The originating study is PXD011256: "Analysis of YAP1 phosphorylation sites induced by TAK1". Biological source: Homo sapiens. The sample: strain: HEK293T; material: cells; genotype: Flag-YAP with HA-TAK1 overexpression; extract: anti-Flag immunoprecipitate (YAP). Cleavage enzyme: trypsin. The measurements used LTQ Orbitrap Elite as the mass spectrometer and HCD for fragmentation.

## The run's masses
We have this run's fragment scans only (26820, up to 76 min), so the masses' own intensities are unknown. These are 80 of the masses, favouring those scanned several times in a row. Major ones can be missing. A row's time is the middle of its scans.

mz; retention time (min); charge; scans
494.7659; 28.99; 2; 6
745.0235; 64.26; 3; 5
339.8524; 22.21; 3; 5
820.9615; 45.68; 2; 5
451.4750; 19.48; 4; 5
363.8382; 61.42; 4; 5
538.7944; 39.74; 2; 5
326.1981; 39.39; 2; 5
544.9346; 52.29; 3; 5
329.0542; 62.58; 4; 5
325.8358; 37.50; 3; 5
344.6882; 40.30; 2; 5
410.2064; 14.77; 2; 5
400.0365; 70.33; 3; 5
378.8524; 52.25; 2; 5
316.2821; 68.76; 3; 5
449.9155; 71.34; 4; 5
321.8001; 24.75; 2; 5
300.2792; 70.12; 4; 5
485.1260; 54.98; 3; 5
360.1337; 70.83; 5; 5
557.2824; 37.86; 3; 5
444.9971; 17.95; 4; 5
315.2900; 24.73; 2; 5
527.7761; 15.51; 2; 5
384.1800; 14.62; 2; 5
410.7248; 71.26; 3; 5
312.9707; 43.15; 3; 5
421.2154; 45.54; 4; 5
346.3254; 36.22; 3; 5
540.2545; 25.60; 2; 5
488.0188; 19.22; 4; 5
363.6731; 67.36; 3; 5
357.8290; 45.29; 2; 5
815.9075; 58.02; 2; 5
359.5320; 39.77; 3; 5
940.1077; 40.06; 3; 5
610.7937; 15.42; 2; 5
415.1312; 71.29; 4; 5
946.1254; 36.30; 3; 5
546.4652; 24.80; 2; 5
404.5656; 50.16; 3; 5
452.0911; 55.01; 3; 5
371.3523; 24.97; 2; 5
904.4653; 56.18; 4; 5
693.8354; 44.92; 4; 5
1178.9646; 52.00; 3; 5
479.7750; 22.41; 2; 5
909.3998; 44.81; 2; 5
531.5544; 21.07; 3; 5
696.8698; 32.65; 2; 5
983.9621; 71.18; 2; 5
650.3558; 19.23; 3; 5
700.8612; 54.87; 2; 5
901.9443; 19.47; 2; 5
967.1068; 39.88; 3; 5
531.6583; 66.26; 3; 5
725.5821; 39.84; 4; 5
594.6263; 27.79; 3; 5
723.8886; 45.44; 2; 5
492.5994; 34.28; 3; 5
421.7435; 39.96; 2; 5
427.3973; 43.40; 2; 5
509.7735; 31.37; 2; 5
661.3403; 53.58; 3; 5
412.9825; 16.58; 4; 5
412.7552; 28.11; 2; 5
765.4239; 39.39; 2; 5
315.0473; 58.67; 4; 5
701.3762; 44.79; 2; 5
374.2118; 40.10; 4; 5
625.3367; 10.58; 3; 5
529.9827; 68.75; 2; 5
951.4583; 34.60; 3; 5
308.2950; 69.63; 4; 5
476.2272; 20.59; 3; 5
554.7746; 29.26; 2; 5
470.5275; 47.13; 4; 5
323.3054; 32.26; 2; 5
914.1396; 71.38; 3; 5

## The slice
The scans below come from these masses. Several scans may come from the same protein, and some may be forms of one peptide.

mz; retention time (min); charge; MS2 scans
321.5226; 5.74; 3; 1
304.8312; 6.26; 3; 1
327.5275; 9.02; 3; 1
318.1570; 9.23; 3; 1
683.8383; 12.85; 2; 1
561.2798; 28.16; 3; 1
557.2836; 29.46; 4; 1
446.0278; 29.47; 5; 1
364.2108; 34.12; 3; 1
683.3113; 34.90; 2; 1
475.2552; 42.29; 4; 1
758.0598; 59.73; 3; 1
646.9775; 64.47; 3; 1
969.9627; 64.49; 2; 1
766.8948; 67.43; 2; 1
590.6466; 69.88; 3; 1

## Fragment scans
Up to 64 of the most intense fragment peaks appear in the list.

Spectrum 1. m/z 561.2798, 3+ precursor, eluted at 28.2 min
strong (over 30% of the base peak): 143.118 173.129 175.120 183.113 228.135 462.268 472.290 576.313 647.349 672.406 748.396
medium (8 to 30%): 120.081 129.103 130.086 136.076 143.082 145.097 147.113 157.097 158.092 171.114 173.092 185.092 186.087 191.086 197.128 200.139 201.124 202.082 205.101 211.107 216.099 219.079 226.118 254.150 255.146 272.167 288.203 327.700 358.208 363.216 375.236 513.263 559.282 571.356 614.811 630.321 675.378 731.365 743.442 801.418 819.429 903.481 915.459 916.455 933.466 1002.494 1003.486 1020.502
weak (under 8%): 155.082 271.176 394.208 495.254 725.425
Peptide: LNTTTMSNATANSSIR - 0.99
Source protein: Protein regulator of cytokinesis 1 (PRC1, O43663)
Fragment assignments: 647.349 (y6); 576.313 (y5); 748.396 (y7); 175.120 (y1); 462.268 (y4); 228.135 (b2); 173.129 (internal SI-CO); 183.113 (internal SI-H2O); 819.429 (y8); 375.236 (y3); 559.282 (y5-NH3); 191.086 (internal MS-CO); 216.099 (internal NT); 145.097 (internal AT-CO); 630.321 (y6-NH3); 158.092 (y1-NH3); 211.107 (b2-NH3); 173.092 (internal AT); 513.263 (b5-H2O); 1020.502 (y10); 201.124 (internal SI); 219.079 (internal MS); 358.208 (y3-NH3); 202.082 (internal SN); 288.203 (y2); 801.418 (y8-H2O); 933.466 (y9); 186.087 (internal NA); 200.139 (a2); 1003.486 (y10-NH3); 1002.494 (y10-H2O); 731.365 (y7-NH3); 916.455 (y9-NH3); 915.459 (y9-H2O); 271.176 (y2-NH3); 155.082 (internal AT-H2O)

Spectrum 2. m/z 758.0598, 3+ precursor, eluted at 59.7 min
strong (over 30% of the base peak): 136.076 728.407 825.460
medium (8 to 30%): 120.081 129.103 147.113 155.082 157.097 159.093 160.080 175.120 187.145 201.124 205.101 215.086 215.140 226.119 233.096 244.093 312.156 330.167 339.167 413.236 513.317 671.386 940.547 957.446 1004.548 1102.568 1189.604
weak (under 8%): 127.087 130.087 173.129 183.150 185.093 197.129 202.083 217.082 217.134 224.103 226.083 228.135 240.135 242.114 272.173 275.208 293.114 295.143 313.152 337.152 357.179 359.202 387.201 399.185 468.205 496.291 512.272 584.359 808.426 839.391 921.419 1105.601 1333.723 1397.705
Peptide: ENLELNGSILSGGYPGSAPLQR - 0.90
Source protein: Protein regulator of cytokinesis 1 (PRC1, O43663)
Fragment assignments: 825.460 (y8); 136.076 (imm(Y)); 728.407 (y7); 513.317 (y4); 413.236 (y8++); 175.120 (y1); 155.082 (internal PG); 671.386 (y6); 1189.604 (y12); 244.093 (b2); 339.167 (b3-H2O); 201.124 (internal SI); 1102.568 (y11); 173.129 (internal SI-CO); 127.087 (internal PG-CO); 242.114 (internal PGS); 496.291 (y4-NH3); 202.083 (internal SGG); 468.205 (b4-H2O); 584.359 (y5); 357.179 (b3); 839.391 (b8-H2O); 228.135 (internal NL); 808.426 (y8-NH3); 313.152 (internal PGSA); 226.083 (b2-H2O); 224.103 (internal PGS-H2O)

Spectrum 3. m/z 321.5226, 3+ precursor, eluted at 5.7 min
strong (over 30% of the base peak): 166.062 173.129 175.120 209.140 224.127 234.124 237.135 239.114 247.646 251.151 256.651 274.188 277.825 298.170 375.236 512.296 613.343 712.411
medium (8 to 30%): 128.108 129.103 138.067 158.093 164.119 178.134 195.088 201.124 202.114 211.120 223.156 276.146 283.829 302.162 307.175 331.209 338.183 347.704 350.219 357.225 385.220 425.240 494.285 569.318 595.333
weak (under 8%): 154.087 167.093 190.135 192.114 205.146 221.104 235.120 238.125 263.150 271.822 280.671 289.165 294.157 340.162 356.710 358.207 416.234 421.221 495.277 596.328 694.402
Peptide: LHVTHTVR - 0.99
Source protein: Structure-specific endonuclease subunit MUS81 (MUS81, Q96NY9)
Fragment assignments: 375.236 (y3); 209.140 (internal HV-CO); 613.343 (y5); 175.120 (y1); 237.135 (internal HV); 251.151 (b2); 256.651 (y4++); 247.646 (y4-H2O++); 512.296 (y4); 274.188 (y2); 173.129 (internal VT-CO); 239.114 (internal TH); 298.170 (y5-H2O++); 712.411 (y6); 283.829 (y7+++); 307.175 (y5++); 223.156 (a2); 595.333 (y5-H2O); 201.124 (internal VT); 338.183 (internal HVT); 494.285 (y4-H2O); 158.093 (y1-NH3); 425.240 (y7++); 347.704 (y6-H2O++); 357.225 (y3-H2O); 350.219 (b3); 211.120 (internal TH-CO); 356.710 (y6++); 694.402 (y6-H2O); 340.162 (internal THT); 221.104 (internal TH-H2O); 358.207 (y3-NH3); 416.234 (y7-H2O++)

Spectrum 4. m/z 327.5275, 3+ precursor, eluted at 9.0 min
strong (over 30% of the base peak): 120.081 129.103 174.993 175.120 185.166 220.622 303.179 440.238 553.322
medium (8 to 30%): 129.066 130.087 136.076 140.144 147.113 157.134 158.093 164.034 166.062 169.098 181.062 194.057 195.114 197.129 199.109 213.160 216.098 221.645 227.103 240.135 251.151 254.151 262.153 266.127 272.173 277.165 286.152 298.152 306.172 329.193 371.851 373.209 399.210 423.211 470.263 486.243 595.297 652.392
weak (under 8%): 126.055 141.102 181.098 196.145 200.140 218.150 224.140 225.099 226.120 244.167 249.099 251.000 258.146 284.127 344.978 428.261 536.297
Peptide: SQLVIHQR - 0.99
Source protein: Zinc finger protein 37 homolog (ZFP37, Q9Y6Q3) (or a close relative)
Fragment assignments: 440.238 (y3); 175.120 (y1); 553.322 (y4); 220.622 (y3++); 303.179 (y2); 277.165 (y4++); 652.392 (y5); 286.152 (y2-NH3); 158.093 (y1-NH3); 216.098 (b2); 423.211 (y3-NH3); 536.297 (y4-NH3)

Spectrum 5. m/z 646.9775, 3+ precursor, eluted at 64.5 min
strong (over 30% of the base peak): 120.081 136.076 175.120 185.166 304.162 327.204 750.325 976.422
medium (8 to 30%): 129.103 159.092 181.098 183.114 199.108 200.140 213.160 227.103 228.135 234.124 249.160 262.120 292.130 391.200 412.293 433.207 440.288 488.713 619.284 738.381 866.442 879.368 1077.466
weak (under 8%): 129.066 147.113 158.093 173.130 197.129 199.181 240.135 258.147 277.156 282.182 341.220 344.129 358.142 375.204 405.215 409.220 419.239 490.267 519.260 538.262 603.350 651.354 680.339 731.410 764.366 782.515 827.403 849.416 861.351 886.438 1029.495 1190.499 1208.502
Peptide: VINLYQMTPEMWEER - 0.99
Source protein: Merlin (NF2, P35240)
Fragment assignments: 976.422 (y7); 136.076 (imm(Y)); 185.166 (a2); 750.325 (y5); 175.120 (y1); 327.204 (b3); 304.162 (y2); 227.103 (internal PE); 619.284 (y4); 228.135 (internal IN); 879.368 (y6); 199.108 (internal TP); 200.140 (internal IN-CO); 292.130 (internal YQ); 213.160 (b2); 391.200 (internal NLY); 440.288 (b4); 249.160 (internal LY-CO); 433.207 (y3); 159.092 (imm(W)); 181.098 (internal TP-H2O); 412.293 (a4); 488.713 (y7++); 1077.466 (y8); 358.142 (internal PEM); 1208.502 (y9); 158.093 (y1-NH3); 341.220 (internal INL); 731.410 (b6); 277.156 (internal LY); 861.351 (y6-H2O); 603.350 (b5); 519.260 (internal NLYQ); 1190.499 (y9-H2O); 405.215 (internal LYQ)
Probably mixed in: LLQQVSQIYQSIEFSR, charge 3, m/z 647.02; its peaks: 409.220 (y3); 538.262 (y4); 738.381 (y6); 866.442 (y7); 1029.495 (y8)

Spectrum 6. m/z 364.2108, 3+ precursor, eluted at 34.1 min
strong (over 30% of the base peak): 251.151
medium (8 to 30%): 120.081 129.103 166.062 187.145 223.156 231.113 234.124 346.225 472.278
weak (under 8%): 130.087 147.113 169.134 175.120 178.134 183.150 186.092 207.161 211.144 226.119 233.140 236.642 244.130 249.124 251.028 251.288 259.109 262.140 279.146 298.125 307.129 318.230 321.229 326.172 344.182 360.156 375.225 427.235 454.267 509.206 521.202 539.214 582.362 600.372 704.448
Peptide: EFTIKPLDK - 0.99
Source protein: Merlin (NF2, P35240)
Fragment assignments: 120.081 (imm(F)); 129.103 (y1-H2O); 472.278 (y4); 262.140 (y2); 600.372 (y5); 147.113 (y1); 326.172 (internal PLD); 130.087 (y1-NH3); 375.225 (y3); 249.124 (a2); 454.267 (y4-H2O); 582.362 (y5-H2O); 259.109 (b2-H2O); 360.156 (b3-H2O); 244.130 (y2-H2O); 236.642 (y4++)

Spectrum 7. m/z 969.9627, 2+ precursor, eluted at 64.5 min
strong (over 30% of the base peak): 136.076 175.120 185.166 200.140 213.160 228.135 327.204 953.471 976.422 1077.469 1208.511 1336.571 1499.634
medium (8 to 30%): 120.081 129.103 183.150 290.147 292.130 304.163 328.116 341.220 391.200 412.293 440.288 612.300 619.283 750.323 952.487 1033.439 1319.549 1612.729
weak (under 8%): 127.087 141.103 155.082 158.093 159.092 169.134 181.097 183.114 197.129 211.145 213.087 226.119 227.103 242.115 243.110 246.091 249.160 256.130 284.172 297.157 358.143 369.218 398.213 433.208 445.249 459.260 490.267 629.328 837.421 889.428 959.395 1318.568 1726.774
Same neutral mass as scan 5, in a different charge state and at about the same time. The peaks in common include scan 5's y1, y2, y3, y4, y5, y7, y8 and y9.
Peptide: VINLYQMTPEMWEER - 0.99
Source protein: Merlin (NF2, P35240)
Fragment assignments: 327.204 (b3); 976.422 (y7); 175.120 (y1); 1208.511 (y9); 185.166 (a2); 213.160 (b2); 1499.634 (y11); 1336.571 (y10); 228.135 (internal IN); 200.140 (internal IN-CO); 136.076 (imm(Y)); 1077.469 (y8); 304.163 (y2); 750.323 (y5); 1319.549 (y10-NH3); 391.200 (internal NLY); 292.130 (internal YQ); 440.288 (b4); 412.293 (a4); 341.220 (internal INL); 619.283 (y4); 1612.729 (y12); 1318.568 (y10-H2O); 227.103 (internal PE); 358.143 (internal PEM); 433.208 (y3); 1726.774 (y13); 159.092 (imm(W)); 158.093 (y1-NH3); 959.395 (y7-NH3)

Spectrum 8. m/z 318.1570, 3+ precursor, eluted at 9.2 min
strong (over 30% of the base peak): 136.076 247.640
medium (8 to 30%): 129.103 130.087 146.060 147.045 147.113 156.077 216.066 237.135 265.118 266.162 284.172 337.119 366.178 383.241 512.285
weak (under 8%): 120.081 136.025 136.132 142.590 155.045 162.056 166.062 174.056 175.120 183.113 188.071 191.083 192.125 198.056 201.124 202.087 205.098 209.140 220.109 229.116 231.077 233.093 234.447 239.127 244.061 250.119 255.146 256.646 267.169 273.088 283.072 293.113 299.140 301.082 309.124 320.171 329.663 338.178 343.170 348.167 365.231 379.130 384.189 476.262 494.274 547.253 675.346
Peptide: NYYEVHK - 0.99
Source protein: Protein regulator of cytokinesis 1 (PRC1, O43663)
Fragment assignments: 136.076 (imm(Y)); 247.640 (y4-H2O++); 284.172 (y2); 266.162 (y2-H2O); 130.087 (y1-NH3); 237.135 (internal VH); 366.178 (internal EVH); 147.113 (y1); 512.285 (y4); 129.103 (y1-H2O); 383.241 (y3); 265.118 (internal YE-CO); 348.167 (internal EVH-H2O); 338.178 (y5++); 494.274 (y4-H2O); 250.119 (a2); 293.113 (internal YE); 209.140 (internal VH-CO); 256.646 (y4++); 675.346 (y5); 192.125 (y3++); 142.590 (y2++); 365.231 (y3-H2O); 329.663 (y5-NH3++)

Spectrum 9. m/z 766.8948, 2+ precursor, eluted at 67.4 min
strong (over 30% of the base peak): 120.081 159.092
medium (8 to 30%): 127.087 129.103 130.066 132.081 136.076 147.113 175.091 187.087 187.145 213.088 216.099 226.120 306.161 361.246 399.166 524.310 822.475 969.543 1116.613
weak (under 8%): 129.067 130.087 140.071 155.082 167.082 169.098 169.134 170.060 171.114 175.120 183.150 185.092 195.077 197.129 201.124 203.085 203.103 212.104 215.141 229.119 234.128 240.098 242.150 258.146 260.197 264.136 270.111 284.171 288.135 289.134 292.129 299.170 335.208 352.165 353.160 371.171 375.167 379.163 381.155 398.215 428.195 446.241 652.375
Peptide: ETWFFGLQYTIK - 0.99
Source protein: Merlin (NF2, P35240)
Fragment assignments: 159.092 (imm(W)); 120.081 (imm(F)); 136.076 (imm(Y)); 969.543 (y8); 399.166 (b3-H2O); 822.475 (y7); 147.113 (y1); 129.103 (y1-H2O); 213.088 (b2-H2O); 524.310 (y4); 187.145 (internal TI-CO); 361.246 (y3); 1116.613 (y9); 130.087 (y1-NH3); 299.170 (internal GLQ); 215.141 (internal TI); 652.375 (y5); 264.136 (internal QY-CO); 242.150 (internal LQ); 352.165 (internal FFG); 203.103 (a2); 446.241 (internal FGLQ); 288.135 (internal TW); 260.197 (y2); 292.129 (internal QY); 171.114 (internal GL); 197.129 (internal TI-H2O)

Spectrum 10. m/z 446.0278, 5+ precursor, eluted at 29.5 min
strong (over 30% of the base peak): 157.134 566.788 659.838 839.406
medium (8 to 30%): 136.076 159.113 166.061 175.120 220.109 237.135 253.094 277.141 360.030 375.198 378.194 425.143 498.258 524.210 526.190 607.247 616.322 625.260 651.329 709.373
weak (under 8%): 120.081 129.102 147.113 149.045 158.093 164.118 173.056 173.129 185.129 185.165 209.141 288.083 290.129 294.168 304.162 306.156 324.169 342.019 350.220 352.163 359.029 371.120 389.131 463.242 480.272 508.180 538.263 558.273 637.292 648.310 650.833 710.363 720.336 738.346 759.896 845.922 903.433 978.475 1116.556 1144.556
Peptide: ALVHDGDTVSVHRPGFYAER - 0.99
Source protein: Phosphatidylinositol 4-phosphate 5-kinase type-1 alpha (PIP5K1A, Q99755)
Fragment assignments: 659.838 (y11++); 566.788 (y9++); 157.134 (a2); 839.406 (y7); 175.120 (y1); 616.322 (y10++); 237.135 (internal VH); 253.094 (internal HD); 136.076 (imm(Y)); 425.143 (internal HDGD); 709.373 (y12++); 378.194 (y9+++); 375.198 (y3); 498.258 (y8++); 651.329 (y11-NH3++); 120.081 (imm(F)); 294.168 (internal HR); 558.273 (y9-NH3++); 209.141 (internal VH-CO); 903.433 (y16++); 185.129 (b2); 350.220 (internal LVH); 352.163 (internal VHD); 759.896 (y13++); 538.263 (y4); 480.272 (internal SVHR); 845.922 (y15++); 650.833 (y11-H2O++); 978.475 (y8-NH3); 324.169 (internal SVH); 158.093 (y1-NH3); 648.310 (y17+++); 304.162 (y2); 463.242 (b13+++); 173.056 (internal DG); 288.083 (internal DGD); 389.131 (internal DGDT); 306.156 (internal SVH-H2O)

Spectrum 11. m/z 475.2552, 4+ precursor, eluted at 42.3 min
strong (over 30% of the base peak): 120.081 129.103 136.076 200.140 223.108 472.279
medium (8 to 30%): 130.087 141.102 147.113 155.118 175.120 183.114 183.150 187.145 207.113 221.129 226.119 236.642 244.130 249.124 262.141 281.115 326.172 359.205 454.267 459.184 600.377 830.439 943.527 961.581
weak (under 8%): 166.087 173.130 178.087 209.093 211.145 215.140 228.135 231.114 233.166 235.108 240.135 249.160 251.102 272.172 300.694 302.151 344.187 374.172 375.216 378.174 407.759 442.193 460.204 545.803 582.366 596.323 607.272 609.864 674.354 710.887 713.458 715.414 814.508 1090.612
Compared with scan 6, this peptide measures about 807.38 Da heavier. Shared peaks include that scan's y1, y2, y3, y4, y4++ and y5.
Peptide: NISYSDKEFTIKPLDK - 0.99
Source protein: Merlin (NF2, P35240)
Fragment assignments: 129.103 (y1-H2O); 136.076 (imm(Y)); 223.108 (internal SY-CO); 472.279 (y4); 200.140 (a2); 120.081 (imm(F)); 262.141 (y2); 600.377 (y5); 221.129 (internal FT-CO); 147.113 (y1); 130.087 (y1-NH3); 326.172 (internal PLD); 249.124 (internal FT); 454.267 (y4-H2O); 236.642 (y4++); 183.150 (internal PL-CO); 244.130 (y2-H2O); 961.581 (y8); 187.145 (internal TI-CO); 251.102 (internal SY); 375.216 (y3); 460.204 (b8-H2O++); 609.864 (y10++); 710.887 (y12++); 211.145 (internal PL); 713.458 (y6); 814.508 (y7); 545.803 (y9++); 1090.612 (y9); 272.172 (y7+++); 231.114 (internal FT-H2O); 407.759 (y7++); 228.135 (b2); 582.366 (y5-H2O); 300.694 (y5++); 215.140 (internal TI)

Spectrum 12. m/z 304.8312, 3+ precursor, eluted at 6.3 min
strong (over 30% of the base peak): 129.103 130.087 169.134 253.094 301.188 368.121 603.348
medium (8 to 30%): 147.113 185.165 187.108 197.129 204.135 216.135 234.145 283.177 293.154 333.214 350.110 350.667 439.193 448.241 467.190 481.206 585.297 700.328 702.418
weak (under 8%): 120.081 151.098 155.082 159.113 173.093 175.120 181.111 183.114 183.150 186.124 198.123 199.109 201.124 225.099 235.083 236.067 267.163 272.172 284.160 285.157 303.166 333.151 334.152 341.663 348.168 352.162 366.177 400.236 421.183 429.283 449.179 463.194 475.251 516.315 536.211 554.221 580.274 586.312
Peptide: VLDHDVSK - 0.99
Source protein: Merlin (NF2, P35240)
Fragment assignments: 129.103 (y1-H2O); 368.121 (internal DHD); 130.087 (y1-NH3); 147.113 (y1); 216.135 (y2-H2O); 234.145 (y2); 293.154 (y5++); 448.241 (y4); 481.206 (internal LDHD); 467.190 (internal DHDV); 350.667 (y6++); 585.297 (y5); 333.214 (y3); 700.328 (y6); 185.165 (a2); 439.193 (internal HDVS); 352.162 (internal HDV); 366.177 (internal LDH); 580.274 (b5); 341.663 (y6-H2O++)
Probably mixed in: LPVSSKPGK, charge 3, m/z 304.86; its peaks: 204.135 (y2); 301.188 (y3); 429.283 (y4); 516.315 (y5); 603.348 (y6); 702.418 (y7)

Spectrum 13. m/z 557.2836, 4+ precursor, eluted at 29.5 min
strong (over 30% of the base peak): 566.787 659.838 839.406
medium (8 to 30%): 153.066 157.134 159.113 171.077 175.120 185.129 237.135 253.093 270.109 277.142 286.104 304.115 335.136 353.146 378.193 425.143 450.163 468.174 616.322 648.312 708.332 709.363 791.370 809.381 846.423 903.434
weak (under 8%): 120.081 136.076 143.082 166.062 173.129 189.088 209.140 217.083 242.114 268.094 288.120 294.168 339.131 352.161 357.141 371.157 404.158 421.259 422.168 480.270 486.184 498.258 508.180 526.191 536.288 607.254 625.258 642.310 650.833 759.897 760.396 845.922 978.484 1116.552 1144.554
The same neutral mass as scan 10, in a different charge state and at about the same time. Shared peaks include that scan's y9++, y9+++, y10++, y11++, y13++, y15++, y16++ and y17+++.
Peptide: ALVHDGDTVSVHRPGFYAER - 0.99
Source protein: Phosphatidylinositol 4-phosphate 5-kinase type-1 alpha (PIP5K1A, Q99755)
Fragment assignments: 659.838 (y11++); 566.787 (y9++); 839.406 (y7); 175.120 (y1); 157.134 (a2); 616.322 (y10++); 708.332 (b7); 809.381 (b8); 791.370 (b8-H2O); 253.093 (internal HD); 185.129 (b2); 425.143 (internal HDGD); 237.135 (internal VH); 903.434 (y16++); 846.423 (y15++ 13C); 378.193 (y9+++); 648.312 (y17+++); 498.258 (y8++); 294.168 (internal HR); 845.922 (y15++); 760.396 (y13++ 13C); 421.259 (b4); 136.076 (imm(Y)); 759.897 (y13++); 536.288 (b5); 650.833 (y11-H2O++); 978.484 (y8-NH3); 217.083 (internal DT); 480.270 (internal SVHR); 352.161 (internal VHD); 189.088 (internal DT-CO); 209.140 (internal VH-CO); 120.081 (imm(F))

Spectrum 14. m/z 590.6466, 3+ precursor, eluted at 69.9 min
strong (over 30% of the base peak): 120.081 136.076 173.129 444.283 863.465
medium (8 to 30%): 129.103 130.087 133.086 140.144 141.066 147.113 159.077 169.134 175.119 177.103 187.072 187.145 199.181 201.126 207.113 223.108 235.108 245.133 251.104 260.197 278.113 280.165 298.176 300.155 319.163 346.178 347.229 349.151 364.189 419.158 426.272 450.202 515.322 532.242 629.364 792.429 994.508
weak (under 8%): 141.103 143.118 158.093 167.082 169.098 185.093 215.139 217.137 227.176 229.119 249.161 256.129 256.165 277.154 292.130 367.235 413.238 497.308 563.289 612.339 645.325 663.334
Peptide: ADLISYLMAYNAPSLK - 0.99
Source protein: Tyrosyl-DNA phosphodiesterase 1 (TDP1, Q9NUW8)
Fragment assignments: 136.076 (imm(Y)); 444.283 (y4); 173.129 (internal IS-CO); 863.465 (y8); 629.364 (y6); 223.108 (internal SY-CO); 792.429 (y7); 515.322 (y5); 251.104 (internal SY); 364.189 (internal ISY); 300.155 (b3); 129.103 (y1-H2O); 201.126 (internal IS); 147.113 (y1); 187.072 (b2); 207.113 (internal AY-CO); 994.508 (y9); 130.087 (y1-NH3); 346.178 (internal ISY-H2O); 280.165 (internal PSL-H2O); 199.181 (internal LI-CO); 347.229 (y3); 349.151 (internal AYN); 260.197 (y2); 278.113 (internal YN); 235.108 (internal AY); 159.077 (a2); 426.272 (y4-H2O); 245.133 (internal LM); 298.176 (internal PSL); 612.339 (y6-NH3); 169.098 (internal AP); 249.161 (y5-H2O++); 663.334 (b6); 217.137 (internal LM-CO); 645.325 (b6-H2O); 227.176 (internal LI); 256.129 (internal APS); 229.119 (internal DL); 141.103 (internal AP-CO); 277.154 (internal YL); 167.082 (internal PS-H2O); 185.093 (internal PS); 497.308 (y5-H2O); 413.238 (b4)

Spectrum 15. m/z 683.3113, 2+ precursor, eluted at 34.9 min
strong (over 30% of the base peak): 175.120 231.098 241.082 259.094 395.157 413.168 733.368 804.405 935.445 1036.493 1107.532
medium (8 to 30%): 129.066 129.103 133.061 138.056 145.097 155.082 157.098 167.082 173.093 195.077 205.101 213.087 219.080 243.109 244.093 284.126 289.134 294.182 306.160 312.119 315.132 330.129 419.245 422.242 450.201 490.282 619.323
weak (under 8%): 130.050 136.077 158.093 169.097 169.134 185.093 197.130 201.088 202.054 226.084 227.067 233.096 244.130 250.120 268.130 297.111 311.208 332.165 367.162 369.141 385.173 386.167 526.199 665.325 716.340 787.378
Peptide: EEATMANEALMR - 0.99
Source protein: Merlin (NF2, P35240)
Fragment assignments: 804.405 (y7); 935.445 (y8); 733.368 (y6); 1036.493 (y9); 231.098 (a2); 175.120 (y1); 1107.532 (y10); 413.168 (b4-H2O); 259.094 (b2); 241.082 (b2-H2O); 490.282 (y4); 312.119 (b3-H2O); 619.323 (y5); 173.093 (internal AT); 244.093 (internal NE); 155.082 (internal AT-H2O); 145.097 (internal AT-CO); 306.160 (y2); 289.134 (y2-NH3); 419.245 (y3); 315.132 (internal ANE); 205.101 (internal TM-CO); 330.129 (b3); 787.378 (y7-NH3); 716.340 (y6-NH3); 226.084 (internal NE-H2O); 158.093 (y1-NH3); 386.167 (internal ANEA); 233.096 (internal TM); 201.088 (internal EA)

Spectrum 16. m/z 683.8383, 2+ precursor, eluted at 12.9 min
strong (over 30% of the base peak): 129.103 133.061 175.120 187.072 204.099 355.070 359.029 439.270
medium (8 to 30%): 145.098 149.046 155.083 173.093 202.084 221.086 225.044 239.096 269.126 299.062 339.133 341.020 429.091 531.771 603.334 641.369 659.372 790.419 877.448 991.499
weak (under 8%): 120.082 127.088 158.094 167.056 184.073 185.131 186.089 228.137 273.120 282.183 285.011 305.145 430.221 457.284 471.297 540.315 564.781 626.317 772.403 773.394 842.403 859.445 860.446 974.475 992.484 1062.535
Peptide: KLNTTTMSNATAN - 0.99
Source protein: Protein regulator of cytokinesis 1 (PRC1, O43663)
Fragment assignments: 133.061 (y1); 204.099 (y2); 439.270 (b4-H2O); 187.072 (y2-NH3); 659.372 (b6); 991.499 (b9); 173.093 (internal AT); 531.771 (b10++); 790.419 (b7); 877.448 (b8); 145.098 (internal AT-CO); 155.083 (internal AT-H2O); 641.369 (b6-H2O); 202.084 (internal SN); 305.145 (y3); 540.315 (b5-H2O); 1062.535 (b10); 430.221 (b8-H2O++); 772.403 (b7-H2O); 974.475 (b9-NH3); 773.394 (b7-NH3); 860.446 (b8-H2O 13C); 859.445 (b8-H2O); 186.089 (y2-H2O); 457.284 (b4); 273.120 (internal SNA); 228.137 (internal LN); 184.073 (internal SN-H2O)

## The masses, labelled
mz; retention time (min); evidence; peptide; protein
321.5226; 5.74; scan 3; LHVTHTVR; MUS81
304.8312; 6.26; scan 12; VLDHDVSK; NF2
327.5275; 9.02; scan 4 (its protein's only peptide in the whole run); SQLVIHQR; ZFP37 (or a close relative) (rests on one peptide)
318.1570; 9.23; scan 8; NYYEVHK; PRC1
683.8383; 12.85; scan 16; KLNTTTMSNATAN; PRC1
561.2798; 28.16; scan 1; LNTTTMSNATANSSIR; PRC1
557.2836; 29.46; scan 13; ALVHDGDTVSVHRPGFYAER; PIP5K1A
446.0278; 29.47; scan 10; ALVHDGDTVSVHRPGFYAER; PIP5K1A
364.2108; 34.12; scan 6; EFTIKPLDK; NF2
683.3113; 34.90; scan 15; EEATMANEALMR; NF2
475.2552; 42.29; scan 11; NISYSDKEFTIKPLDK; NF2
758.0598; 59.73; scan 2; ENLELNGSILSGGYPGSAPLQR; PRC1
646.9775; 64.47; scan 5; VINLYQMTPEMWEER; NF2
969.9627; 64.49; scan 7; VINLYQMTPEMWEER; NF2
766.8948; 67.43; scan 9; ETWFFGLQYTIK; NF2
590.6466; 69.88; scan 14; ADLISYLMAYNAPSLK; TDP1

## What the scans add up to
- Scans 1, 2, 8 and 16: 4 peptides of Protein regulator of cytokinesis 1 (PRC1, O43663). These scans cover residues 343-349, 487-503 and 547-568 of its 620 residues.
- Scans 5, 6, 7, 9, 11, 12 and 15: 6 peptides of Merlin (NF2, P35240). These scans cover residues 58-69, 81-88, 173-187, 263-278 and 365-376 of its 595 residues.